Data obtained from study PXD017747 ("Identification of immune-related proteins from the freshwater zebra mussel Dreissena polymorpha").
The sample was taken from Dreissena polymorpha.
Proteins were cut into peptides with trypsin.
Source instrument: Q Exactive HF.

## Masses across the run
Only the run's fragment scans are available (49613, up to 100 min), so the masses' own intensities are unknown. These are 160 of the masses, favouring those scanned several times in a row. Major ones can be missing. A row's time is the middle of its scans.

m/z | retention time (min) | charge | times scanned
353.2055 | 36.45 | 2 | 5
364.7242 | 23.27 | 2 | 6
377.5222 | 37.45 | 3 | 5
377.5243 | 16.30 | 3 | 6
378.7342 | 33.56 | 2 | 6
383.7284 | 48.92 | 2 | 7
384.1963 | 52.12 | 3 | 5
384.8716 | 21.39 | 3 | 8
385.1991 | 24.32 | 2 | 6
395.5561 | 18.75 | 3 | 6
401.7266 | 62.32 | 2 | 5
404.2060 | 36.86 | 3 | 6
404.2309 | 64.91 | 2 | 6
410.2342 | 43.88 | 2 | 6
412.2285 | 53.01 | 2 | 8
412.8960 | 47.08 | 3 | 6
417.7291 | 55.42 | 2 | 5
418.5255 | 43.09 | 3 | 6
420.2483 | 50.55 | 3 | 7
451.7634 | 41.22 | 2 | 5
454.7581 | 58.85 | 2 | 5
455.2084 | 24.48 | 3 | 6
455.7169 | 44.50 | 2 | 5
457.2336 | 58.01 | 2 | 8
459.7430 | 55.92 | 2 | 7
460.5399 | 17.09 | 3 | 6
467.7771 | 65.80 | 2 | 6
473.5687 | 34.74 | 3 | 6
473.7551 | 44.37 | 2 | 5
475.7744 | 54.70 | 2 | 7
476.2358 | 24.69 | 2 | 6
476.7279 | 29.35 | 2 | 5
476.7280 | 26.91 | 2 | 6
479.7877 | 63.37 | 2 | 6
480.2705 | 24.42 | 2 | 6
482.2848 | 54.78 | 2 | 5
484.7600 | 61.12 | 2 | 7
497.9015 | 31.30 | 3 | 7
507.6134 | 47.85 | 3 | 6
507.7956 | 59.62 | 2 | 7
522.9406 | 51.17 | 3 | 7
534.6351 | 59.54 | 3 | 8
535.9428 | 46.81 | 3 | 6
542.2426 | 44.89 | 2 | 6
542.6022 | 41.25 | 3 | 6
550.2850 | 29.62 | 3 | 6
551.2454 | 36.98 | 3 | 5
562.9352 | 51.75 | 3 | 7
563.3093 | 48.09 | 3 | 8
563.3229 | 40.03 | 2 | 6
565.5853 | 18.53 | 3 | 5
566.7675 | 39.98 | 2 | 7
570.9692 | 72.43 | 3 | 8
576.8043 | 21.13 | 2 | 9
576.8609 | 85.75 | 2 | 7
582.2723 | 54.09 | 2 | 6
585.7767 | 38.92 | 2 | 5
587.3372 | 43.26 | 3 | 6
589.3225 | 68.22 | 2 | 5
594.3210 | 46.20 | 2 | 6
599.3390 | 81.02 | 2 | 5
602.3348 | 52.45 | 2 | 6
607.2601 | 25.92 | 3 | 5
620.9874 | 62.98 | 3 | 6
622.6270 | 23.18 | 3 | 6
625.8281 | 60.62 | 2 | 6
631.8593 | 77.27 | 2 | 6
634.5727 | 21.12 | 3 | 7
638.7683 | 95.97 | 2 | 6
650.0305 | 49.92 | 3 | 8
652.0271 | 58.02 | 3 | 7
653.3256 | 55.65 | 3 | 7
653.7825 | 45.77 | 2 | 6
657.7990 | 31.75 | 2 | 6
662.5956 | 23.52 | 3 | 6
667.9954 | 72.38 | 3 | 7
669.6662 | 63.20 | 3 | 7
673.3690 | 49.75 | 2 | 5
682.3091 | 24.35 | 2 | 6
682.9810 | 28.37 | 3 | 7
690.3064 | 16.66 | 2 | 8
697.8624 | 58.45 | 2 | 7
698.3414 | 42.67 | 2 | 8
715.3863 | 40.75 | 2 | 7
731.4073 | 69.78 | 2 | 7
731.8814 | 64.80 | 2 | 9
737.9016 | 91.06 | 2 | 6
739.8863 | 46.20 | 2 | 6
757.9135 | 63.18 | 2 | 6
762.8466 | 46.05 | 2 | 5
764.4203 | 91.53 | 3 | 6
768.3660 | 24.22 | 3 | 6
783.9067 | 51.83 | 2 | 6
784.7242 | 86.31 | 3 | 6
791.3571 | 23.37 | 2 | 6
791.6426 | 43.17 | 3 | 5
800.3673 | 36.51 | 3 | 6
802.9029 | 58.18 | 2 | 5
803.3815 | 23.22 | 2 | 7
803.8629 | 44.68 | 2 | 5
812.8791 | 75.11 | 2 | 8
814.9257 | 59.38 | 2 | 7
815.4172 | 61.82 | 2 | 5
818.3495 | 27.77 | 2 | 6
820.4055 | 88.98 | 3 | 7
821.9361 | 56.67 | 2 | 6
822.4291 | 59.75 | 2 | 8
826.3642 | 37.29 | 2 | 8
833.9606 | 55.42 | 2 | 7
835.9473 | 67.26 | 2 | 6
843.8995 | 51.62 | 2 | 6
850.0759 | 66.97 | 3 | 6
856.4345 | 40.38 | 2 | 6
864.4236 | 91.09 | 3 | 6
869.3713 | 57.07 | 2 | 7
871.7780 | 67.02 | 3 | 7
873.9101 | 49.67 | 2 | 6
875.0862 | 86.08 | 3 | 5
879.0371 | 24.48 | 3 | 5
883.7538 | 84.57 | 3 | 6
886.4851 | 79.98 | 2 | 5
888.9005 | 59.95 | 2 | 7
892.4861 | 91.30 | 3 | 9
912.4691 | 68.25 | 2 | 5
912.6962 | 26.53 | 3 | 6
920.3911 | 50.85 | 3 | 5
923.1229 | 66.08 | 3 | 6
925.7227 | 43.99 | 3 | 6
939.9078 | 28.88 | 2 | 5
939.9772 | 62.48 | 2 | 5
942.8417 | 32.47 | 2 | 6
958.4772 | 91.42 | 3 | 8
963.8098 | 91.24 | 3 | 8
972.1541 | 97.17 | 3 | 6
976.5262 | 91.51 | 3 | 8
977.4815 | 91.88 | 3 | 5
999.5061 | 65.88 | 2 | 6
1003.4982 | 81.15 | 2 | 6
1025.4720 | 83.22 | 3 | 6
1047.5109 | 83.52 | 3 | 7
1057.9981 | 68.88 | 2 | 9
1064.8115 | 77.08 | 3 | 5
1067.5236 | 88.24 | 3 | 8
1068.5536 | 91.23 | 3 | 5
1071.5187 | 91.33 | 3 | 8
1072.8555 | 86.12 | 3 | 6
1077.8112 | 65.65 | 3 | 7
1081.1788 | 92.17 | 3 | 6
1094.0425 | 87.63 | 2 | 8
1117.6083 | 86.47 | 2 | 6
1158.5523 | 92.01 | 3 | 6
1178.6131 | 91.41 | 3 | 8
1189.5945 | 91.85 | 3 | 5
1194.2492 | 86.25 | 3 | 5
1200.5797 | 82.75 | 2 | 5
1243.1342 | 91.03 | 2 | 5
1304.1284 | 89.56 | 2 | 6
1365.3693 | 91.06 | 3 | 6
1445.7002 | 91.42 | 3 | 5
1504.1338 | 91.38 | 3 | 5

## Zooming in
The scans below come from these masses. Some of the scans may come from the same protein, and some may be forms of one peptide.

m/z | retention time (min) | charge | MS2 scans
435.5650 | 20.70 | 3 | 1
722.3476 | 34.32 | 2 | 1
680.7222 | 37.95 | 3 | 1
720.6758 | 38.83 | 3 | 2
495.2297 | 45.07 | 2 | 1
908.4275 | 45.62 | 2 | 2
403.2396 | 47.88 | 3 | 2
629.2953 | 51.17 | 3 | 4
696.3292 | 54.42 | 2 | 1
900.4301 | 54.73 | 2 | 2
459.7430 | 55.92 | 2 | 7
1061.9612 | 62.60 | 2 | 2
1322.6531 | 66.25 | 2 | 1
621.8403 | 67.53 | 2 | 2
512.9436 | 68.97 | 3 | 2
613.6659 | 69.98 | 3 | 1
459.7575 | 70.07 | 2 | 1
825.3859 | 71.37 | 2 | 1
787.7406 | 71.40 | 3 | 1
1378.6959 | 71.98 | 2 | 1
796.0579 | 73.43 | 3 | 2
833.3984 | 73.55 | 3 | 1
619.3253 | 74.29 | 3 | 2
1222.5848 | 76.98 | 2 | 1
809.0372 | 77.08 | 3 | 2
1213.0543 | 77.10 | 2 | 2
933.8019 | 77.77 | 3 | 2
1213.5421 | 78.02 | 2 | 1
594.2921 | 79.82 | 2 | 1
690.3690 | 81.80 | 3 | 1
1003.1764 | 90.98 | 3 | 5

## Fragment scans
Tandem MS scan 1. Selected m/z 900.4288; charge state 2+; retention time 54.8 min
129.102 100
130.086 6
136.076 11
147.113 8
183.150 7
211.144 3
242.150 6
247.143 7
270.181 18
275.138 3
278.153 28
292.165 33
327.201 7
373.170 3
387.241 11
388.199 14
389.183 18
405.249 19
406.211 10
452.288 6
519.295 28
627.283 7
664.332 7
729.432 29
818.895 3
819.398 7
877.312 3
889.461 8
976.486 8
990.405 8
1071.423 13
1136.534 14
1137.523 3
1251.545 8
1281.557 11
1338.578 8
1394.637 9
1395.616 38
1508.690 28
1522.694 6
Potential peptides:
* YKLGSDC[+57.0215]SC[+57.0215]PILQMK, 99%
From: Uncharacterized protein (DPMN_108189, A0A9D4QKP6)
Peak labels: 129.102 -> y1-H2O+ | 1395.616 -> y12+ | 292.165 -> b2+ | 729.432 -> y6+ | 278.153 -> y2+ | 519.295 -> y4+ | 1508.690 -> y13+ | 405.249 -> b3+ | 389.183 -> y3-NH3+ | 388.199 -> y3-H2O+ | 1136.534 -> y9+ | 1071.423 -> b9+ | 387.241 -> b3-H2O+ | 1281.557 -> b11+ | 136.076 -> imm(Y) | 406.211 -> y3+ | 1394.637 -> b12+ | 1251.545 -> y10+ | 147.113 -> y1+ | 1338.578 -> y11+ | 976.486 -> y8+ | 889.461 -> y7+ | 664.332 -> b6+ | 183.150 -> PI-CO internal | 242.150 -> LQ internal | 130.086 -> y1-NH3+ | 1522.694 -> b13+ | 452.288 -> PILQ internal | 211.144 -> PI internal | 275.138 -> b2-NH3+ | 373.170 -> LGSD internal | 818.895 -> y14++

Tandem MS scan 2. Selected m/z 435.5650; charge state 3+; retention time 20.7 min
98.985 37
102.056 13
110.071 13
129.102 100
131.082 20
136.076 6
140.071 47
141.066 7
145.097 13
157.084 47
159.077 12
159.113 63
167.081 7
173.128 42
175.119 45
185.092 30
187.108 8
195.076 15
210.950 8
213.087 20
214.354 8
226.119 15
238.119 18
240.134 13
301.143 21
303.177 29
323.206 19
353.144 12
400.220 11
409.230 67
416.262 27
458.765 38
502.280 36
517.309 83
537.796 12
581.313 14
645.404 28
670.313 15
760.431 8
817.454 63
Potential peptides:
* ETASVGDKTIQR, 99%
From: Actin-related protein 3 (DPMN_061012, A0A9D4C722)
Peak labels: 517.309 -> y4+ | 409.230 -> y7++ | 159.113 -> SV-CO internal | 817.454 -> y7+ | 175.119 -> y1+ | 458.765 -> y8++ | 502.280 -> y9++ | 303.177 -> y2+ | 645.404 -> y5+ | 416.262 -> y3+ | 131.082 -> AS-CO internal | 213.087 -> b2-H2O+ | 323.206 -> y5++ | 102.056 -> a1+ | 537.796 -> y10++ | 159.077 -> AS internal | 400.220 -> VGDK internal | 187.108 -> SV internal | 760.431 -> y6+ | 141.066 -> AS-H2O internal

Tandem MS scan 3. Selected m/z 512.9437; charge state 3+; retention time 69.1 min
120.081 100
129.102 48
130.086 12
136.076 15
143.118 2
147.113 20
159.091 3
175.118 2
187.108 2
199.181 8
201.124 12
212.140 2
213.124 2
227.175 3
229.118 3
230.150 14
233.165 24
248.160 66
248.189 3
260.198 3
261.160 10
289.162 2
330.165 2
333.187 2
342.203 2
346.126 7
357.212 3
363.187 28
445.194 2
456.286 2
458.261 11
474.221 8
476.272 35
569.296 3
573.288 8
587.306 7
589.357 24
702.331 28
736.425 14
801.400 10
Potential peptides:
* DLKTEDVFIIDTK, 99%
From: Actin-modulator (DPMN_004108, A0A9D4RVD9)
Peak labels: 120.081 -> imm(F) | 248.160 -> y2+ | 129.102 -> y1-H2O+ | 476.272 -> y4+ | 363.187 -> y3+ | 702.331 -> b6+ | 233.165 -> FI-CO internal | 589.357 -> y5+ | 147.113 -> y1+ | 736.425 -> y6+ | 230.150 -> y2-H2O+ | 201.124 -> a2+ | 130.086 -> y1-NH3+ | 458.261 -> b4+ | 801.400 -> b7+ | 261.160 -> FI internal | 474.221 -> KTED internal | 199.181 -> II-CO internal | 587.306 -> b5+ | 346.126 -> TED internal | 357.212 -> b3+ | 229.118 -> b2+ | 227.175 -> II internal | 569.296 -> b5-H2O+ | 342.203 -> IID internal | 445.194 -> TEDV internal | 330.165 -> IDT internal

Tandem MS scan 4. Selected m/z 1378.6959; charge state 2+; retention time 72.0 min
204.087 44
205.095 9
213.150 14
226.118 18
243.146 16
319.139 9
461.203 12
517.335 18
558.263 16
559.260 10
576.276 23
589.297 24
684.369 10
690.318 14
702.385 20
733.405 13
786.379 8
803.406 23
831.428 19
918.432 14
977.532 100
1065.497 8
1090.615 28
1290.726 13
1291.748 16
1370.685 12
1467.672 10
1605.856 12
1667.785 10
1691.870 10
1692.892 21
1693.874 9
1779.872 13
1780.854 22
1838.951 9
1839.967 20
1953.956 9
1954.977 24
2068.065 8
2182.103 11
Potential peptides:
* GFNKENIDFSAQDTVLPFSEKLEK, 99%
From: Uncharacterized protein (DPMN_108189, A0A9D4QKP6)
Peak labels: 977.532 -> y8+ | 1090.615 -> y9+ | 589.297 -> PFSEK internal | 576.276 -> b5+ | 803.406 -> b7+ | 1839.967 -> y16+ isotope | 702.385 -> PFSEKL internal | 517.335 -> y4+ | 558.263 -> b5-H2O+ | 243.146 -> NK internal | 918.432 -> b8+ | 690.318 -> b6+ | 733.405 -> y6+ | 1290.726 -> y11+ | 1779.872 -> b16+ | 461.203 -> PFSE internal | 559.260 -> b5-NH3+ | 1691.870 -> y15+ | 319.139 -> b3+ | 1838.951 -> y16+ | 205.095 -> b2+ | 1953.956 -> y17+ | 786.379 -> b7-NH3+ | 1065.497 -> b9+

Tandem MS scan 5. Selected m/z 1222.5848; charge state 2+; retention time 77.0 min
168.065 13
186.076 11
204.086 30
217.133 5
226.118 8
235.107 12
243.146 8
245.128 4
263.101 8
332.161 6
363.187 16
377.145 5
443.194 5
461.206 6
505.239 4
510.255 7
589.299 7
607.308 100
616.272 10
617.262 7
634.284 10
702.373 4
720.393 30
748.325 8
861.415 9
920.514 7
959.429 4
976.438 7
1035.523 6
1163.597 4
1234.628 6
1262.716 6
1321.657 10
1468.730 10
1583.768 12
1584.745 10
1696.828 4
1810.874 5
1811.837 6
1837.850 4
Potential peptides: no confident match

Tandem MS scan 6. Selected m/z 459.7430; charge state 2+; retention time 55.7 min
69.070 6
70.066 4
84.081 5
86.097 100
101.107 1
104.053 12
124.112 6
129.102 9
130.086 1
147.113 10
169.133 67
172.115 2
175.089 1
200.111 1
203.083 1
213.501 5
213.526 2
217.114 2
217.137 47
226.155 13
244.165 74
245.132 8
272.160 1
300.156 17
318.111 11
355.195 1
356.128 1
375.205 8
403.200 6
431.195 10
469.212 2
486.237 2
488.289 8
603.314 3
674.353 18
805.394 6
Potential peptides:
* IMADLMPK, 99%
From: Uncharacterized protein (DPMN_108189, A0A9D4QKP6)
Peak labels: 86.097 -> imm(L/I) | 244.165 -> y2+ | 217.137 -> a2+ | 674.353 -> y6+ | 300.156 -> ADL internal | 226.155 -> y2-H2O+ | 104.053 -> imm(M) | 318.111 -> MAD internal | 147.113 -> y1+ | 431.195 -> b4+ | 129.102 -> y1-H2O+ | 375.205 -> y3+ | 488.289 -> y4+ | 245.132 -> b2+ | 805.394 -> y7+ | 403.200 -> y7++ | 84.081 -> imm(K-NH3) | 70.066 -> imm(P) | 603.314 -> y5+ | 175.089 -> MA-CO internal | 130.086 -> y1-NH3+ | 101.107 -> imm(K) | 203.083 -> MA internal

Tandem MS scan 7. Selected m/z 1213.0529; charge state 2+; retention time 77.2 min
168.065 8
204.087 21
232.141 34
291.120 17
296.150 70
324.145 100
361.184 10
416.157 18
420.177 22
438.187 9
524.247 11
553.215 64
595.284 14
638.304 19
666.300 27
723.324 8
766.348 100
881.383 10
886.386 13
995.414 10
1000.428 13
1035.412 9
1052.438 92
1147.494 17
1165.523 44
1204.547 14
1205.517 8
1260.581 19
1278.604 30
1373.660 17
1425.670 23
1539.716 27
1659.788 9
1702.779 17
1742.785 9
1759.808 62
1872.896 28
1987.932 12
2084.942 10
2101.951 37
Potential peptides:
* HWNDIGYNFLIGNDGNAYEGR, 99%
From: Peptidoglycan-recognition protein (DPMN_056893, A0A9D4CSJ6)
Peak labels: 324.145 -> b2+ | 766.348 -> y7+ | 1052.438 -> y10+ | 296.150 -> a2+ | 553.215 -> b4+ | 1759.808 -> y16+ | 1165.523 -> y11+ | 2101.951 -> y19+ | 232.141 -> y2+ | 1278.604 -> y12+ | 1872.896 -> y17+ | 1539.716 -> y14+ | 666.300 -> b5+ | 1425.670 -> y13+ | 420.177 -> b3-H2O+ | 1260.581 -> b10+ | 638.304 -> a5+ | 416.157 -> WND internal | 1702.779 -> y15+ | 1147.494 -> b9+ | 1373.660 -> b11+ | 595.284 -> y5+ | 1204.547 -> parent-NH3++ | 886.386 -> b7+ | 1000.428 -> b8+ | 1987.932 -> y18+ | 524.247 -> y4+ | 2084.942 -> y19-NH3+ | 881.383 -> y8+ | 995.414 -> y9+ | 361.184 -> y3+ | 438.187 -> b3+ | 1742.785 -> y16-NH3+ | 1035.412 -> y10-NH3+ | 723.324 -> b6+

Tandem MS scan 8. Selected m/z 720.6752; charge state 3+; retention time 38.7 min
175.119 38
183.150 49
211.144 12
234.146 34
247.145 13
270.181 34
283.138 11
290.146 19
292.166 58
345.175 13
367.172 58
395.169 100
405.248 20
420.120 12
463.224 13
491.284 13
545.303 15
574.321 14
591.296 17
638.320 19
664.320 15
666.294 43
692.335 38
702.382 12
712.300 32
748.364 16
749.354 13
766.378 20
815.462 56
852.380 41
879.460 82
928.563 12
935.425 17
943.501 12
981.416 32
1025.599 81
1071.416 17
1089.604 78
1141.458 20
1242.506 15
Against scan 1, this peptide measures about 360.16 Da heavier. Shared peaks include that scan's b2+, b3+ and b9+. Moved by the same mass: that scan's y2+ to 638.320 (y5+ here), y3+ to 766.378 (y6+ here), y4+ to 879.460 (y7+ here), y6+ to 1089.604 (y9+ here).
Potential peptides:
* YKLGSDC[+57.0215]SC[+57.0215]PILQM[+15.9949]KESK, 99%
From: Uncharacterized protein (DPMN_108189, A0A9D4QKP6)
Peak labels: 879.460 -> y7+ | 1025.599 -> y9-CH4SO+ | 1089.604 -> y9+ | 292.166 -> b2+ | 815.462 -> y7-CH4SO+ | 234.146 -> y2+ | 405.248 -> b3+ | 766.378 -> y6+ | 638.320 -> y5+ | 1071.416 -> b9+ | 748.364 -> y6-H2O+ | 545.303 -> y9++ | 574.321 -> y5-CH4SO+ | 345.175 -> y3-H2O+ | 491.284 -> y4+ | 749.354 -> y6-NH3+ | 702.382 -> y6-CH4SO+ | 420.120 -> GSDC[+57.0215] internal

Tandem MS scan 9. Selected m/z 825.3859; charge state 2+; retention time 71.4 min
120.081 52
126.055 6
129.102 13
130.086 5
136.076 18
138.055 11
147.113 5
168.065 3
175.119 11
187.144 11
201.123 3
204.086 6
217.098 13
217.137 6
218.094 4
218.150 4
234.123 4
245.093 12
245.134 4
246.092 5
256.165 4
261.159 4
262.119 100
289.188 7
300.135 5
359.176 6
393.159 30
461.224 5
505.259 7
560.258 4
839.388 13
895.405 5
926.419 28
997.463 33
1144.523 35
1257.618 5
Potential peptides:
* FNMLFASGNYSEAAK, 99%
From: Clathrin heavy chain linker core motif domain-containing protein (DPMN_010658, A0A9D4N2N6)
Peak labels: 262.119 -> b2+ | 120.081 -> imm(F) | 1144.523 -> y11+ | 997.463 -> y10+ | 393.159 -> b3+ | 926.419 -> y9+ | 136.076 -> imm(Y) | 129.102 -> y1-H2O+ | 839.388 -> y8+ | 245.093 -> b2-NH3+ | 505.259 -> y5+ | 289.188 -> y3+ | 359.176 -> NML internal | 147.113 -> y1+ | 246.092 -> NM internal | 1257.618 -> y12+ | 130.086 -> y1-NH3+ | 261.159 -> LF internal | 218.150 -> y2+ | 218.094 -> NM-CO internal | 234.123 -> a2+ | 201.123 -> y2-NH3+

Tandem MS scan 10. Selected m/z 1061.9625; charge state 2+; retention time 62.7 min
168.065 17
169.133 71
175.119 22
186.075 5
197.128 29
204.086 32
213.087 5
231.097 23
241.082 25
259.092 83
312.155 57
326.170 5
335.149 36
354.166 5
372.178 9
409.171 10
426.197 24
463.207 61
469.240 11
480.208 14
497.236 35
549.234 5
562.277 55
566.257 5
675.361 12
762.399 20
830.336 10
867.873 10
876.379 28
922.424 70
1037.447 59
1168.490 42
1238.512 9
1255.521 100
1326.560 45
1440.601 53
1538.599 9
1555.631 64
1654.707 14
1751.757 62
Potential peptides:
* EEIPVDNASMDC[+57.0215]SIVQC[+57.0215]R, 75%
Peak labels: 1255.521 -> y10+ | 259.092 -> b2+ | 169.133 -> PV-CO internal | 922.424 -> y7+ | 1555.631 -> y13+ | 1751.757 -> y15+ | 463.207 -> y3+ | 1037.447 -> y8+ | 312.155 -> PVD internal | 562.277 -> y4+ | 1440.601 -> y12+ | 1326.560 -> y11+ | 1168.490 -> y9+ | 335.149 -> y2+ | 497.236 -> PVDNA internal | 197.128 -> PV internal | 876.379 -> y15++ | 241.082 -> b2-H2O+ | 426.197 -> PVDN internal | 231.097 -> a2+ | 175.119 -> y1+ | 762.399 -> y6+ | 1654.707 -> y14+ | 675.361 -> y5+ | 867.873 -> y15-NH3++ | 372.178 -> b3+ | 1538.599 -> y13-NH3+ | 354.166 -> b3-H2O+

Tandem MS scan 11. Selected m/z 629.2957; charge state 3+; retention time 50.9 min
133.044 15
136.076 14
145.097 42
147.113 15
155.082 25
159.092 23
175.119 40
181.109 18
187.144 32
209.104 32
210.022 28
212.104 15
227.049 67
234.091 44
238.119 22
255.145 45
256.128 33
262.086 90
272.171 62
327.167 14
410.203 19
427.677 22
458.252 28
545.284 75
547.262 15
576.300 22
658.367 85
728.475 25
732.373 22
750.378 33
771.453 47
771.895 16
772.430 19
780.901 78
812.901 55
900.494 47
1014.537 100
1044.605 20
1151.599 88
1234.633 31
Potential peptides:
* TC[+57.0215]PGTAM[+15.9949]HNEIISWPR, 98%
From: Peptidoglycan-recognition protein (DPMN_056893, A0A9D4CSJ6)
Peak labels: 1014.537 -> y8+ | 262.086 -> b2+ | 1151.599 -> y9+ | 658.367 -> y5+ | 780.901 -> y14-CH4SO++ | 545.284 -> y4+ | 272.171 -> y2+ | 812.901 -> y14++ | 771.453 -> y6+ | 900.494 -> y7+ | 255.145 -> y2-NH3+ | 234.091 -> a2+ | 175.119 -> y1+ | 256.128 -> PGT internal | 1234.633 -> y10-CH4SO+ | 458.252 -> y3+ | 155.082 -> PG internal | 159.092 -> imm(W) | 238.119 -> PGT-H2O internal | 576.300 -> y9++ | 133.044 -> imm(C(cam)) | 327.167 -> PGTA internal

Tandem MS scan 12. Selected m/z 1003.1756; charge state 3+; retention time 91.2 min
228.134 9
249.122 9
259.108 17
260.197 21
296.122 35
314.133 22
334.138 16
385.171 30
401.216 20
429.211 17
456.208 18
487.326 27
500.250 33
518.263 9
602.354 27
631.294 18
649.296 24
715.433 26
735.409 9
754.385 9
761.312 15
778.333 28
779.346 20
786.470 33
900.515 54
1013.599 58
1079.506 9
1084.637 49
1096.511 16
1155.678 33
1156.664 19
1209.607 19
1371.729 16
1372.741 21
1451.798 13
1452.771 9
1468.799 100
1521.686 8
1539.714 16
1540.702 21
Potential peptides:
* EFGIAMIGNYESNLPSEAALNALDNILK, 99%
From: Peptidoglycan-recognition protein (DPMN_056893, A0A9D4CSJ6)
Peak labels: 1468.799 -> y14+ | 1013.599 -> y9+ | 900.515 -> y8+ | 1084.637 -> y10+ | 296.122 -> PSE-H2O internal | 1155.678 -> y11+ | 786.470 -> y7+ | 500.250 -> b5-H2O+ | 385.171 -> PSEA internal | 487.326 -> y4+ | 602.354 -> y5+ | 715.433 -> y6+ | 649.296 -> b6+ | 314.133 -> PSE internal | 1372.741 -> y13+ isotope | 260.197 -> y2+ | 631.294 -> b6-H2O+ | 456.208 -> PSEAA internal | 259.108 -> b2-H2O+ | 429.211 -> b4-H2O+ | 1371.729 -> y13+ | 1539.714 -> b14+ | 334.138 -> b3+ | 1096.511 -> b10+ | 228.134 -> NL internal | 249.122 -> a2+ | 518.263 -> b5+ | 1521.686 -> b14-H2O+

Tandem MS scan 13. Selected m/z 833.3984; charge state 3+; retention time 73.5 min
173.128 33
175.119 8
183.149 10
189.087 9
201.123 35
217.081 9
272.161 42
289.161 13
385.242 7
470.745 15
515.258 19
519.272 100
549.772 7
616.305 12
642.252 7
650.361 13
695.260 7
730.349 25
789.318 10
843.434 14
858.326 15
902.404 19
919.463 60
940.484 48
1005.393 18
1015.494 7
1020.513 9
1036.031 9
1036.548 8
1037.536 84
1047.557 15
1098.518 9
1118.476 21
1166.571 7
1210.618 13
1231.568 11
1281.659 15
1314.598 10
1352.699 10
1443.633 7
Potential peptides:
* SEPEDHYFLLTEPPLNTPENR, 99%
From: Actin-related protein 3 (DPMN_061012, A0A9D4C722)
Peak labels: 519.272 -> y9++ | 1037.536 -> y9+ | 940.484 -> y8+ | 730.349 -> y6+ | 1118.476 -> b9+ | 515.258 -> y4+ | 1005.393 -> b8+ | 470.745 -> y8++ | 858.326 -> b7+ | 843.434 -> y7+ | 289.161 -> y2+ | 616.305 -> y5+ | 1231.568 -> b10+ | 1314.598 -> b11-H2O+ | 789.318 -> PEDHYF internal | 217.081 -> b2+ | 189.087 -> a2+ | 1020.513 -> y9-NH3+ | 175.119 -> y1+ | 695.260 -> b6+ | 642.252 -> PEDHY internal | 1443.633 -> b12-H2O+ | 1166.571 -> y10+

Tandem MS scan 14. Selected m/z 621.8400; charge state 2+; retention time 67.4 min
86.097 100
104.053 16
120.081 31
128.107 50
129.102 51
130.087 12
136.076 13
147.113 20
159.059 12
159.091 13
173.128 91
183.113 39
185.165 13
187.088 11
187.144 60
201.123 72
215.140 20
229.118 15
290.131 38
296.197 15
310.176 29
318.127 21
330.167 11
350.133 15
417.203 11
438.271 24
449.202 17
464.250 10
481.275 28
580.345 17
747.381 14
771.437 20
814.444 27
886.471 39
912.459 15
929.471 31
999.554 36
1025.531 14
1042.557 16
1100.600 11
Potential peptides:
* VTLDSFVK[+43.0058]YK, 90%
From: Uncharacterized protein (DPMN_108189, A0A9D4QKP6)
Peak labels: 86.097 -> imm(L/I) | 173.128 -> a2+ | 201.123 -> b2+ | 187.144 -> TL-CO internal | 129.102 -> y1-H2O+ | 183.113 -> b2-H2O+ | 929.471 -> y7+ | 120.081 -> imm(F) | 310.176 -> y2+ | 481.275 -> y3+ | 814.444 -> y6+ | 215.140 -> TL internal | 147.113 -> y1+ | 580.345 -> y4+ | 449.202 -> DSFV internal | 1042.557 -> y8+ | 229.118 -> LD internal | 350.133 -> DSF internal | 296.197 -> b3-H2O+ | 1025.531 -> y8-NH3+ | 136.076 -> imm(Y) | 130.087 -> y1-NH3+ | 330.167 -> TLD internal | 464.250 -> y3-NH3+

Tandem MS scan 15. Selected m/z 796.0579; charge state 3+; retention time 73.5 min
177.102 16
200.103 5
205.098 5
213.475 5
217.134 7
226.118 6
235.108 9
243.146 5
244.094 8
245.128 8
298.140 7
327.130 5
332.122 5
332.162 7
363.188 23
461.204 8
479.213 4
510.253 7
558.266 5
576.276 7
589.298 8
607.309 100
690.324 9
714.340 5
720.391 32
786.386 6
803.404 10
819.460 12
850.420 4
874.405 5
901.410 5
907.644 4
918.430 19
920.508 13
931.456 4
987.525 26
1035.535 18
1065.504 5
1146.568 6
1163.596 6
Compared with scan 4, the neutral mass is about 370.23 Da lighter. Recurring here: scan 4's b2+, b5+, b6+, b7+, b8+ and b9+. Moved by the same mass: scan 4's y6+ to 363.188 (y3+ here), y8+ to 607.309 (y5+ here), y9+ to 720.391 (y6+ here), y11+ to 920.508 (y8+ here).
Potential peptides:
* GFNKENIDFSAQDTVLPFSEK, 99%
From: Uncharacterized protein (DPMN_108189, A0A9D4QKP6)
Peak labels: 607.309 -> y5+ | 720.391 -> y6+ | 363.188 -> y3+ | 918.430 -> b8+ | 1035.535 -> y9+ | 177.102 -> a2+ | 920.508 -> y8+ | 819.460 -> y7+ | 803.404 -> b7+ | 690.324 -> b6+ | 235.108 -> FS internal | 245.128 -> PF internal | 589.298 -> y5-H2O+ | 461.204 -> PFSE internal | 244.094 -> EN internal | 510.253 -> y4+ | 332.162 -> PFS internal | 217.134 -> PF-CO internal | 576.276 -> b5+ | 1163.596 -> y10+ | 1146.568 -> y10-NH3+ | 205.098 -> b2+ | 1065.504 -> b9+ | 243.146 -> NK internal | 200.103 -> AQ internal | 901.410 -> b8-NH3+ | 558.266 -> b5-H2O+

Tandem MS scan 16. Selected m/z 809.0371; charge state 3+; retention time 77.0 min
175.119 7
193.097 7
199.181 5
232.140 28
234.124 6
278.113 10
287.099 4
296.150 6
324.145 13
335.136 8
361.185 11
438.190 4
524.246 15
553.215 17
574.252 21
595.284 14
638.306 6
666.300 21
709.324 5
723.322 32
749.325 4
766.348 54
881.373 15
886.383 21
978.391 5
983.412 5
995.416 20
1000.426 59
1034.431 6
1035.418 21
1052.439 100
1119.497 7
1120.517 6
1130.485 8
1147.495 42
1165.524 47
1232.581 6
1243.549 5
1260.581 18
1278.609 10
The same neutral mass as scan 7, at another charge and at about the same time. Recurring here: scan 7's y4+, y5+, y7+, y8+, y9+, y10+, y11+ and y12+.
Potential peptides:
* HWNDIGYNFLIGNDGNAYEGR, 99%
From: Peptidoglycan-recognition protein (DPMN_056893, A0A9D4CSJ6)
Peak labels: 1052.439 -> y10+ | 1000.426 -> b8+ | 766.348 -> y7+ | 1165.524 -> y11+ | 1147.495 -> b9+ | 723.322 -> b6+ | 232.140 -> y2+ | 1035.418 -> y10-NH3+ | 666.300 -> b5+ | 886.383 -> b7+ | 574.252 -> b9++ | 995.416 -> y9+ | 1260.581 -> b10+ | 553.215 -> b4+ | 881.373 -> y8+ | 524.246 -> y4+ | 595.284 -> y5+ | 324.145 -> b2+ | 361.185 -> y3+ | 1278.609 -> y12+ | 278.113 -> YN internal | 335.136 -> GYN internal | 175.119 -> y1+ | 1119.497 -> a9+ | 638.306 -> a5+ | 296.150 -> a2+ | 1034.431 -> y10-H2O+ | 1232.581 -> a10+ | 978.391 -> y9-NH3+ | 709.324 -> y6+ | 1243.549 -> b10-NH3+ | 287.099 -> GND internal | 438.190 -> b3+ | 749.325 -> y7-NH3+

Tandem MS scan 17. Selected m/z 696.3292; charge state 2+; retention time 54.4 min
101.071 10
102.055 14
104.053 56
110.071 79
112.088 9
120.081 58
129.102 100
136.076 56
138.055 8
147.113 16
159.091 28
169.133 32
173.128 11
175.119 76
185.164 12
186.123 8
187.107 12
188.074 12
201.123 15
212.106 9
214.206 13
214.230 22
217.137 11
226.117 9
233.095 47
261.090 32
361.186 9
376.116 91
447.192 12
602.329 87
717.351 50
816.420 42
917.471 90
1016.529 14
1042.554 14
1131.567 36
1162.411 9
Potential peptides:
* MEDVTVDGALADR, 99%
From: Annexin (DPMN_055249, A0A9D4HQH4)
Peak labels: 376.116 -> b3+ | 917.471 -> y9+ | 602.329 -> y6+ | 175.119 -> y1+ | 104.053 -> imm(M) | 717.351 -> y7+ | 233.095 -> a2+ | 816.420 -> y8+ | 1131.567 -> y11+ | 261.090 -> b2+ | 201.123 -> VT internal | 102.055 -> imm(E) | 1016.529 -> y10+ | 173.128 -> VT-CO internal | 361.186 -> y3+ | 112.088 -> imm(R-NH3)

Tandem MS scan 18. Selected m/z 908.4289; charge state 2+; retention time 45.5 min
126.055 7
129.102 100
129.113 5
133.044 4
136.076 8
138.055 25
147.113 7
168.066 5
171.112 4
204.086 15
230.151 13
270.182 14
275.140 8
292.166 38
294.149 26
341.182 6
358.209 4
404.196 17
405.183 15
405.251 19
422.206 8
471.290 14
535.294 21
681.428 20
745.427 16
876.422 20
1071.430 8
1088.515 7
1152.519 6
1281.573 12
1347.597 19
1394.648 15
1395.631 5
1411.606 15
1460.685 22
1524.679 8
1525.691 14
Compared with scan 1, this peptide measures about 16.00 Da heavier. Shared peaks include scan 1's b2+, b3+, b9+, b11+, b12+ and y1+. Moved by the same mass: that scan's y2+ to 294.149, y3+ to 422.206, y4+ to 535.294, y6+ to 745.427, y9+ to 1152.519.
Potential peptides:
* YKLGSDC[+57.0215]SC[+57.0215]PILQM[+15.9949]K, 99%
From: Uncharacterized protein (DPMN_108189, A0A9D4QKP6)
Peak labels: 129.102 -> y1-H2O+ | 292.166 -> b2+ | 294.149 -> y2+ | 1460.685 -> y13-CH4SO+ | 535.294 -> y4+ | 681.428 -> y6-CH4SO+ | 405.251 -> b3+ | 404.196 -> y3-H2O+ | 745.427 -> y6+ | 405.183 -> y3-NH3+ | 1411.606 -> y12+ | 1394.648 -> b12+ | 1525.691 -> y13+ isotope | 471.290 -> y4-CH4SO+ | 230.151 -> y2-CH4SO+ | 1281.573 -> b11+ | 275.140 -> b2-NH3+ | 1524.679 -> y13+ | 1071.430 -> b9+ | 422.206 -> y3+ | 136.076 -> imm(Y) | 147.113 -> y1+ | 1152.519 -> y9+ | 358.209 -> y3-CH4SO+ | 133.044 -> imm(C(cam)) | 171.112 -> LG internal

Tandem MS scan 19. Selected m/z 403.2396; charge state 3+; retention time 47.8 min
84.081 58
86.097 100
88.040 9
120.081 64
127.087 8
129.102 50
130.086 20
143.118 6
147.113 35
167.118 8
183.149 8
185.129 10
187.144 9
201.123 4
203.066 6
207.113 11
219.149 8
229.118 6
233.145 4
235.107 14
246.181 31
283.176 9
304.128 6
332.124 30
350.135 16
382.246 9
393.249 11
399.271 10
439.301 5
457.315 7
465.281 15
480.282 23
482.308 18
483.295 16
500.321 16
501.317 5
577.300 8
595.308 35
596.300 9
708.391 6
Potential peptides:
* KK[+43.0058]VTLDSFVK, 45%
* K[+43.0058]KVTLDSFVK, 35%
* [+43.0058]-KKVTLDSFVK, 10%
The site of the modification is ambiguous.
From: Uncharacterized protein (DPMN_108189, A0A9D4QKP6)
Peak labels, taking the likeliest candidate: 86.097 -> imm(L/I) | 120.081 -> imm(F) | 84.081 -> imm(K-NH3) | 129.102 -> y1-H2O+ | 147.113 -> y1+ | 595.308 -> y5+ | 246.181 -> y2+ | 332.124 -> DSF-H2O internal | 480.282 -> y4+ | 130.086 -> y1-NH3+ | 482.308 -> b4-H2O+ | 500.321 -> b4+ | 350.135 -> DSF internal | 483.295 -> b4-NH3+ | 235.107 -> SF internal | 393.249 -> y3+ | 207.113 -> SF-CO internal | 399.271 -> b3+ | 88.040 -> imm(D) | 283.176 -> b2-NH3+ | 382.246 -> b3-NH3+ | 577.300 -> y5-H2O+ | 708.391 -> y6+ | 203.066 -> DS internal | 229.118 -> LD internal | 201.123 -> VT internal

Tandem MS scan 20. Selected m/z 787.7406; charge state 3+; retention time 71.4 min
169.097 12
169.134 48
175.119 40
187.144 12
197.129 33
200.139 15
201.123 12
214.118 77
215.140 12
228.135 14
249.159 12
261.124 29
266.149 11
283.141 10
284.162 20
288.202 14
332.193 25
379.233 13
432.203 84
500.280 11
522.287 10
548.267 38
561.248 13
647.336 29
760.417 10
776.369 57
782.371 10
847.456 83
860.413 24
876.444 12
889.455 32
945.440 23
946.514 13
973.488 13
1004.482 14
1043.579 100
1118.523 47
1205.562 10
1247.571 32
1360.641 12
Potential peptides:
* YLM[+15.9949]KTEYPYLPVSIVSEGQK, 99%
From: Actin-modulator (DPMN_004108, A0A9D4RVD9)
Peak labels: 1043.579 -> y10+ | 847.456 -> y8+ | 548.267 -> y5+ | 647.336 -> y6+ | 332.193 -> y3+ | 945.440 -> b7+ | 284.162 -> PVS internal | 946.514 -> y9+ | 249.159 -> a2+ | 266.149 -> PVS-H2O internal | 782.371 -> b6+ | 1205.562 -> b9+ | 522.287 -> y10++ | 760.417 -> y7+

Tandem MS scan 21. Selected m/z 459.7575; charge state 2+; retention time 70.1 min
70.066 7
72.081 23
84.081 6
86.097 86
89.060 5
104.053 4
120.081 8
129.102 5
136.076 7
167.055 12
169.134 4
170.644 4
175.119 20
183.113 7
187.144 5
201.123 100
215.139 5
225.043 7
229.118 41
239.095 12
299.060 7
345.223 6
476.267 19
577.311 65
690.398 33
Potential peptides:
* DLLTMAVR, 99%
From: Asparagine synthetase [glutamine-hydrolyzing] (DPMN_014774, A0A9D4NBL2)
Peak labels: 201.123 -> a2+ | 86.097 -> imm(L/I) | 577.311 -> y5+ | 229.118 -> b2+ | 690.398 -> y6+ | 72.081 -> imm(V) | 175.119 -> y1+ | 476.267 -> y4+ | 345.223 -> y3+ | 187.144 -> LT-CO internal | 215.139 -> LT internal | 104.053 -> imm(M)

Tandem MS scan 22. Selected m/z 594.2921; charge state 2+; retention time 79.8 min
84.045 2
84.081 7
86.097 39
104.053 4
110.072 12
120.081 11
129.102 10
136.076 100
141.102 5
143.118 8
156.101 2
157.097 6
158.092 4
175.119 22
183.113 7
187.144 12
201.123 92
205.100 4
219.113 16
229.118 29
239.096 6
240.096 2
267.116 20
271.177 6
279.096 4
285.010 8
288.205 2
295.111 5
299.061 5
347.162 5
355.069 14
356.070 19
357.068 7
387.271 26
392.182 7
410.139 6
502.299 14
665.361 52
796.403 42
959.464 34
Potential peptides:
* DLYMYDVLR, 99%
From: Asparagine synthetase [glutamine-hydrolyzing] (DPMN_014774, A0A9D4NBL2)
Peak labels: 136.076 -> imm(Y) | 201.123 -> a2+ | 665.361 -> y5+ | 796.403 -> y6+ | 86.097 -> imm(L/I) | 959.464 -> y7+ | 229.118 -> b2+ | 387.271 -> y3+ | 175.119 -> y1+ | 267.116 -> YM-CO internal | 502.299 -> y4+ | 392.182 -> b3+ | 410.139 -> MYD internal | 271.177 -> y2-NH3+ | 295.111 -> YM internal | 104.053 -> imm(M) | 158.092 -> y1-NH3+ | 279.096 -> YD internal | 288.205 -> y2+

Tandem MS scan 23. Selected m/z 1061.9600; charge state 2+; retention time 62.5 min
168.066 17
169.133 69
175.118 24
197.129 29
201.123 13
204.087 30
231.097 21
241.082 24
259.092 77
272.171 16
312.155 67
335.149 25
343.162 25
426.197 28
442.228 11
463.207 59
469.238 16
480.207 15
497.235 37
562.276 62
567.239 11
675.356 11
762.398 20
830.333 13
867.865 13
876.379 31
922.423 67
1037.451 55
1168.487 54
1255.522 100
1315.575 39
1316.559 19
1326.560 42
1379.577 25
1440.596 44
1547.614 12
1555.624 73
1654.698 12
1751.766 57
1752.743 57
Potential peptides:
* EEIPVDNASMDC[+57.0215]SIVQC[+57.0215]R, 75%
Peak labels: 1255.522 -> y10+ | 259.092 -> b2+ | 1555.624 -> y13+ | 169.133 -> PV-CO internal | 312.155 -> PVD internal | 922.423 -> y7+ | 562.276 -> y4+ | 463.207 -> y3+ | 1037.451 -> y8+ | 1168.487 -> y9+ | 1440.596 -> y12+ | 1326.560 -> y11+ | 497.235 -> PVDNA internal | 876.379 -> y15++ | 197.129 -> PV internal | 426.197 -> PVDN internal | 335.149 -> y2+ | 241.082 -> b2-H2O+ | 175.118 -> y1+ | 231.097 -> a2+ | 762.398 -> y6+ | 201.123 -> SI internal | 867.865 -> y15-NH3++ | 1654.698 -> y14+ | 675.356 -> y5+

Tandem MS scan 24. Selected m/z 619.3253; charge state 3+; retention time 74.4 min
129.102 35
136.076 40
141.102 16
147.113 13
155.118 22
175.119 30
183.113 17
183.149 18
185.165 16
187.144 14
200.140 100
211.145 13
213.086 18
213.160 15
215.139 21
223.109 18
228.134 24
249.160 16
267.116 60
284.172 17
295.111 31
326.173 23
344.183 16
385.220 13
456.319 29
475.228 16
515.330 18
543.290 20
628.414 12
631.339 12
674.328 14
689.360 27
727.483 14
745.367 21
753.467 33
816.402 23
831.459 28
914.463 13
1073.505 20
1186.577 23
Potential peptides:
* NIETIVLEQAAMSATHK, 99%
From: Actin-modulator (DPMN_004108, A0A9D4RVD9)
Peak labels: 200.140 -> a2+ | 129.102 -> y1-H2O+ | 228.134 -> b2+ | 326.173 -> IET-H2O internal | 816.402 -> y8+ | 745.367 -> y7+ | 1073.505 -> y10+ | 543.290 -> y5+ | 284.172 -> y2+ | 344.183 -> IET internal | 674.328 -> y6+ | 385.220 -> y3+ | 147.113 -> y1+

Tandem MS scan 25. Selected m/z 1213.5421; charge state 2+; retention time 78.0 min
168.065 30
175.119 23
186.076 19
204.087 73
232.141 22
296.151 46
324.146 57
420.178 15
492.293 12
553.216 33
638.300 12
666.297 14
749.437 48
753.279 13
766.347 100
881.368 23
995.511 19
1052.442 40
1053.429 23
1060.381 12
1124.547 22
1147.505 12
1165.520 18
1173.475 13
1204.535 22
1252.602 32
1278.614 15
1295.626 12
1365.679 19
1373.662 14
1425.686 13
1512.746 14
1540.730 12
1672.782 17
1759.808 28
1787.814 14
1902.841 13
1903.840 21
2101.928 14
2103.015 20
Potential peptides:
* HWNDIGYNFLIGNDGNAYEGR as its M+1 isotope, 90%
From: Peptidoglycan-recognition protein (DPMN_056893, A0A9D4CSJ6)
Peak labels: 766.347 -> y7+ | 324.146 -> b2+ | 296.151 -> a2+ | 1052.442 -> y10+ | 553.216 -> b4+ | 1759.808 -> y16+ | 881.368 -> y8+ | 175.119 -> y1+ | 232.141 -> y2+ | 1204.535 -> parent-NH3++ | 1165.520 -> y11+ | 1278.614 -> y12+ | 420.178 -> b3-H2O+ | 666.297 -> b5+ | 1373.662 -> b11+ | 1425.686 -> y13+ | 1147.505 -> b9+ | 638.300 -> a5+

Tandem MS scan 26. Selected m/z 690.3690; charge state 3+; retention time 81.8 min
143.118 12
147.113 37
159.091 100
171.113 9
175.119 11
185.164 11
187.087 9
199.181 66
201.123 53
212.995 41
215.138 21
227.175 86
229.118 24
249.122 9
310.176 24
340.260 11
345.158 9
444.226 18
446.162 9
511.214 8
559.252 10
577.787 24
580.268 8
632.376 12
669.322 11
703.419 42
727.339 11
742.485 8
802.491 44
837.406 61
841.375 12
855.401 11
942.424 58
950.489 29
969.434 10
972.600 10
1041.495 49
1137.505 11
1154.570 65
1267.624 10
Potential peptides:
* DIVHDFNQQGLVALC[+57.0215]VLK, 99%
From: Hypoxanthine phosphoribosyltransferase (DPMN_058387, A0A9D4C1X7)
Peak labels: 201.123 -> a2+ | 802.491 -> y7+ | 703.419 -> y6+ | 147.113 -> y1+ | 310.176 -> b3-H2O+ | 229.118 -> b2+ | 444.226 -> VALC[+57.0215] internal | 841.375 -> b7+ | 632.376 -> y5+ | 1137.505 -> b10-NH3+ | 727.339 -> b6+ | 969.434 -> b8+ | 972.600 -> y9+ | 1267.624 -> b11+ | 345.158 -> ALC[+57.0215] internal | 580.268 -> b5+

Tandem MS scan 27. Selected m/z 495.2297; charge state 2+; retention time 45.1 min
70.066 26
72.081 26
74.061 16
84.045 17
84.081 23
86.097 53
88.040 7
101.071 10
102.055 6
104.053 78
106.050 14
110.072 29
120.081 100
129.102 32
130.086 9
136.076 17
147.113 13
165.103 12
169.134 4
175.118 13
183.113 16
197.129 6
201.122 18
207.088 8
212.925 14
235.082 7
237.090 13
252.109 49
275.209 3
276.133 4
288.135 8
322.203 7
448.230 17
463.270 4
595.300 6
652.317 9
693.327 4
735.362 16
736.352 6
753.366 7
Potential peptides:
* HNPVFGTMS, 99%
From: Actin-related protein 3 (DPMN_061012, A0A9D4C722)
Peak labels: 120.081 -> imm(F) | 104.053 -> imm(M) | 252.109 -> b2+ | 110.072 -> imm(H) | 72.081 -> imm(V) | 70.066 -> imm(P) | 448.230 -> b4+ | 735.362 -> b7-H2O+ | 74.061 -> imm(T) | 106.050 -> y1+ | 237.090 -> y2+ | 652.317 -> b6+ | 88.040 -> y1-H2O+ | 235.082 -> b2-NH3+ | 753.366 -> b7+ | 197.129 -> PV internal | 595.300 -> b5+ | 169.134 -> PV-CO internal

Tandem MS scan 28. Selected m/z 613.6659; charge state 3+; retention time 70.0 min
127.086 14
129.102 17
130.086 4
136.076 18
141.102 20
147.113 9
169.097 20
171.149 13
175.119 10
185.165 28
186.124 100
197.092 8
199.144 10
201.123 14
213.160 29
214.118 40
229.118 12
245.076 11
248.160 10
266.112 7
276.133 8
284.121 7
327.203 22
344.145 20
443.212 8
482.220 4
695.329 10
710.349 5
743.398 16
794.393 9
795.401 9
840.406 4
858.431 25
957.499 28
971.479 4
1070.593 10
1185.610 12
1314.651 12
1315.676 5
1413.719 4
Potential peptides:
* NVLVVEDIVDSGHTITK, 99%
From: Hypoxanthine phosphoribosyltransferase (DPMN_058387, A0A9D4C1X7)
Peak labels: 186.124 -> a2+ | 214.118 -> b2+ | 213.160 -> VL internal | 957.499 -> y9+ | 185.165 -> VL-CO internal | 858.431 -> y8+ | 327.203 -> b3+ | 344.145 -> VED internal | 129.102 -> y1-H2O+ | 743.398 -> y7+ | 201.123 -> VE-CO internal | 171.149 -> VV-CO internal | 1185.610 -> y11+ | 1314.651 -> y12+ | 229.118 -> VE internal | 245.076 -> ED internal | 248.160 -> y2+ | 1070.593 -> y10+ | 199.144 -> VV internal | 147.113 -> y1+ | 197.092 -> b2-NH3+ | 443.212 -> VVED internal | 1413.719 -> y13+ | 130.086 -> y1-NH3+

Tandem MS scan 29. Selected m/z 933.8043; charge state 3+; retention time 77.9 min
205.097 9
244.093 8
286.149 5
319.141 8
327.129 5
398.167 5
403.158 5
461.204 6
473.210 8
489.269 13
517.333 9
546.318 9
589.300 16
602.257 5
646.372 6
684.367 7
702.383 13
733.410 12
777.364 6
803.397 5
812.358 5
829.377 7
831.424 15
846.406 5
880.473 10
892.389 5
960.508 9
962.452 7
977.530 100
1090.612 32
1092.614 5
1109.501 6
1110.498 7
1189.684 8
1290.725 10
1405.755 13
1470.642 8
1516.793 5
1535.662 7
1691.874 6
Against scan 4, this peptide measures about 43.01 Da heavier. The peaks in common include scan 4's b2+, b3+, y4+, y6+, y8+, y9+, y11+ and y15+. Moved by the same mass: that scan's b7+ to 846.406.
Potential peptides:
* GFNK[+43.0058]ENIDFSAQDTVLPFSEKLEK, 90%
From: Uncharacterized protein (DPMN_108189, A0A9D4QKP6)
Peak labels: 977.530 -> y8+ | 1090.612 -> y9+ | 589.300 -> PFSEK internal | 489.269 -> y8++ | 702.383 -> PFSEKL internal | 1405.755 -> y12+ | 733.410 -> y6+ | 1290.725 -> y11+ | 880.473 -> y7+ | 205.097 -> b2+ | 960.508 -> y8-NH3+ | 517.333 -> y4+ | 1189.684 -> y10+ | 244.093 -> EN internal | 473.210 -> b4-NH3+ | 319.141 -> b3+ | 829.377 -> b7-NH3+ | 461.204 -> PFSE internal | 1691.874 -> y15+ | 646.372 -> y5+ | 846.406 -> b7+ | 1516.793 -> y13-NH3+ | 286.149 -> NK[+43.0058] internal | 602.257 -> b5-NH3+

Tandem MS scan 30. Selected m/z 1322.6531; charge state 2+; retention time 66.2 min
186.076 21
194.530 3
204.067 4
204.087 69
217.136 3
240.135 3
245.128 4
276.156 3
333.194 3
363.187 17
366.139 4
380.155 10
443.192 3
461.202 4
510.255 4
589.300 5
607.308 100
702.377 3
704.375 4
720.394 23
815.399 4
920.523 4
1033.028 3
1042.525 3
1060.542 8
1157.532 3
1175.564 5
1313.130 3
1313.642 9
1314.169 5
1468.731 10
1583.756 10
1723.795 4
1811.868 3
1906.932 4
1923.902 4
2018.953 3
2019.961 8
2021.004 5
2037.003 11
Potential peptides:
* EKGFNKENIDFSAQDTVLPFSEK as its M+1 isotope, 90%
From: Uncharacterized protein (DPMN_108189, A0A9D4QKP6)
Peak labels: 607.308 -> y5+ | 720.394 -> y6+ | 363.187 -> y3+ | 2037.003 -> b18+ | 1583.756 -> y14+ | 1468.731 -> y13+ | 1313.642 -> parent-NH3++ | 2019.961 -> b18-NH3+ | 1060.542 -> b9+ | 1175.564 -> b10+ | 589.300 -> y5-H2O+ | 704.375 -> b6+ | 1723.795 -> b15+ | 461.202 -> PFSE internal | 1923.902 -> b17+ | 510.255 -> y4+ | 815.399 -> b7-H2O+ | 245.128 -> PF internal | 240.135 -> b2-H2O+ | 1313.130 -> parent-H2O++ | 1042.525 -> b9-H2O+ | 276.156 -> y2+ | 333.194 -> KGF internal | 702.377 -> y6-H2O+

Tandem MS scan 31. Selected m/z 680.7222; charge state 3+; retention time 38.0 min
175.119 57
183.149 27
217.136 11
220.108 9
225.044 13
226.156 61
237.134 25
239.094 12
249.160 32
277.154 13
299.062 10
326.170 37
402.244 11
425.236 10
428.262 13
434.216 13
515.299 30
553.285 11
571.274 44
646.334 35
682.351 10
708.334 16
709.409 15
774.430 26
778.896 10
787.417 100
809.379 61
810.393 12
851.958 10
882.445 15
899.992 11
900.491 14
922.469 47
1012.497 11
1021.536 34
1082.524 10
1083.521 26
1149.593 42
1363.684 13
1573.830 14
Potential peptides:
* IKPKPIDVQVITHHMQR, 99%
From: Actin-related protein 3 (DPMN_061012, A0A9D4C722)
Peak labels: 787.417 -> y13++ | 809.379 -> y6+ | 226.156 -> KP internal | 175.119 -> y1+ | 922.469 -> y7+ | 571.274 -> y4+ | 1149.593 -> y9+ | 326.170 -> PID internal | 1021.536 -> y8+ | 708.334 -> y5+ | 1573.830 -> y13+ | 900.491 -> y15++ isotope | 1363.684 -> y11+ | 434.216 -> y3+ | 899.992 -> y15++ | 778.896 -> y13-NH3++ | 425.236 -> PIDV internal | 682.351 -> y11++

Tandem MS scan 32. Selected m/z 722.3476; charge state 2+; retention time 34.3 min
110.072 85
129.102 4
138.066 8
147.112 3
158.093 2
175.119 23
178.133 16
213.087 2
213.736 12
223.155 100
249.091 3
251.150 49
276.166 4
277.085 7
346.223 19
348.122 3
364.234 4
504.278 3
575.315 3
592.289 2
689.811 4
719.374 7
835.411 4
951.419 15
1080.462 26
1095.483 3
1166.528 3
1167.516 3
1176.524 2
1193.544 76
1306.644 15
Potential peptides:
* HIIESC[+57.0215]EASLER, 99%
From: NADP-dependent oxidoreductase domain-containing protein (DPMN_070776, A0A9D4BVX2)
Peak labels: 223.155 -> a2+ | 110.072 -> imm(H) | 1193.544 -> y10+ | 251.150 -> b2+ | 1080.462 -> y9+ | 175.119 -> y1+ | 346.223 -> b3-H2O+ | 951.419 -> y8+ | 364.234 -> b3+ | 575.315 -> y5+ | 504.278 -> y4+ | 1176.524 -> y10-NH3+ | 158.093 -> y1-NH3+

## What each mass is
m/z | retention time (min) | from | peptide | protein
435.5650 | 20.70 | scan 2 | ETASVGDKTIQR | Actin-related protein 3 (A0A9D4C722)
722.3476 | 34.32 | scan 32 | HIIESC[+57.0215]EASLER | NADP-dependent oxidoreductase domain-containing protein (A0A9D4BVX2)
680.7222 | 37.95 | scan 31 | IKPKPIDVQVITHHMQR | Actin-related protein 3 (A0A9D4C722)
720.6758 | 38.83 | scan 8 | YKLGSDC[+57.0215]SC[+57.0215]PILQM[+15.9949]KESK | Uncharacterized protein (A0A9D4QKP6)
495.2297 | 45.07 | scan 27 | HNPVFGTMS | Actin-related protein 3 (A0A9D4C722)
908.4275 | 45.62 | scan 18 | YKLGSDC[+57.0215]SC[+57.0215]PILQM[+15.9949]K | Uncharacterized protein (A0A9D4QKP6)
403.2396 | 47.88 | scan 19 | KK[+43.0058]VTLDSFVK (site uncertain) | Uncharacterized protein (A0A9D4QKP6)
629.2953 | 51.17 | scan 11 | TC[+57.0215]PGTAM[+15.9949]HNEIISWPR | Peptidoglycan-recognition protein (A0A9D4CSJ6)
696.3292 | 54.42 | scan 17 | MEDVTVDGALADR | Annexin (A0A9D4HQH4)
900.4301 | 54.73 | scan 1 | YKLGSDC[+57.0215]SC[+57.0215]PILQMK | Uncharacterized protein (A0A9D4QKP6)
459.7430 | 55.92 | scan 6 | IMADLMPK | Uncharacterized protein (A0A9D4QKP6)
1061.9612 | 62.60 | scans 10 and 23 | EEIPVDNASMDC[+57.0215]SIVQC[+57.0215]R (uncertain) | -
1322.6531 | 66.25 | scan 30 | EKGFNKENIDFSAQDTVLPFSEK as its M+1 isotope | Uncharacterized protein (A0A9D4QKP6)
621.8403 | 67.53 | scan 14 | VTLDSFVK[+43.0058]YK | Uncharacterized protein (A0A9D4QKP6)
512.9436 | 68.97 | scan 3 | DLKTEDVFIIDTK | Actin-modulator (A0A9D4RVD9)
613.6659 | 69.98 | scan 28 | NVLVVEDIVDSGHTITK | Hypoxanthine phosphoribosyltransferase (A0A9D4C1X7)
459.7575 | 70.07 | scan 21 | DLLTMAVR | Asparagine synthetase [glutamine-hydrolyzing] (A0A9D4NBL2)
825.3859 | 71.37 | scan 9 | FNMLFASGNYSEAAK | Clathrin heavy chain linker core motif domain-containing protein (A0A9D4N2N6)
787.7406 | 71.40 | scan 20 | YLM[+15.9949]KTEYPYLPVSIVSEGQK | Actin-modulator (A0A9D4RVD9)
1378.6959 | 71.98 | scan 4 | GFNKENIDFSAQDTVLPFSEKLEK | Uncharacterized protein (A0A9D4QKP6)
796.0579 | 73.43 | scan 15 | GFNKENIDFSAQDTVLPFSEK | Uncharacterized protein (A0A9D4QKP6)
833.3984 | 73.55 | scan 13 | SEPEDHYFLLTEPPLNTPENR | Actin-related protein 3 (A0A9D4C722)
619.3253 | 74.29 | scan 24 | NIETIVLEQAAMSATHK | Actin-modulator (A0A9D4RVD9)
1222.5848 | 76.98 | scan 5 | unknown | -
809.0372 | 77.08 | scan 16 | HWNDIGYNFLIGNDGNAYEGR | Peptidoglycan-recognition protein (A0A9D4CSJ6)
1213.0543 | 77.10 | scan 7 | HWNDIGYNFLIGNDGNAYEGR | Peptidoglycan-recognition protein (A0A9D4CSJ6)
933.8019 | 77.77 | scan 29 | GFNK[+43.0058]ENIDFSAQDTVLPFSEKLEK | Uncharacterized protein (A0A9D4QKP6)
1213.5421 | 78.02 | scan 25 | HWNDIGYNFLIGNDGNAYEGR as its M+1 isotope | Peptidoglycan-recognition protein (A0A9D4CSJ6)
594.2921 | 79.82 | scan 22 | DLYMYDVLR | Asparagine synthetase [glutamine-hydrolyzing] (A0A9D4NBL2)
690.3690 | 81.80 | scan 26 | DIVHDFNQQGLVALC[+57.0215]VLK | Hypoxanthine phosphoribosyltransferase (A0A9D4C1X7)
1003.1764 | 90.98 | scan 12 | EFGIAMIGNYESNLPSEAALNALDNILK | Peptidoglycan-recognition protein (A0A9D4CSJ6)

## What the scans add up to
- Scans 1, 4, 6, 8, 14, 15, 18, 19, 29 and 30: 8 peptides of Uncharacterized protein (DPMN_108189, A0A9D4QKP6). These scans cover residues 903-938 and 944-969 of its 1010 residues.
- Scans 2, 13, 27 and 31: 4 peptides of Actin-related protein 3 (DPMN_061012, A0A9D4C722). These scans cover residues 39-50, 103-123, 358-374 and 410-418 of its 418 residues.
- Scans 3, 20 and 24: 3 peptides of Actin-modulator (DPMN_004108, A0A9D4RVD9). These scans cover residues 285-301, 350-362 and 388-407 of its 419 residues.
- Scans 7, 11, 12, 16 and 25: 3 peptides of Peptidoglycan-recognition protein (DPMN_056893, A0A9D4CSJ6). These scans cover residues 83-103, 119-146 and 170-185 of its 190 residues.
- Scans 21 and 22: 2 peptides of Asparagine synthetase [glutamine-hydrolyzing] (DPMN_014774, A0A9D4NBL2). These scans cover residues 233-240 and 392-400 of its 553 residues.
- Scans 26 and 28: 2 peptides of Hypoxanthine phosphoribosyltransferase (DPMN_058387, A0A9D4C1X7). These scans cover residues 51-68 and 128-144 of its 217 residues.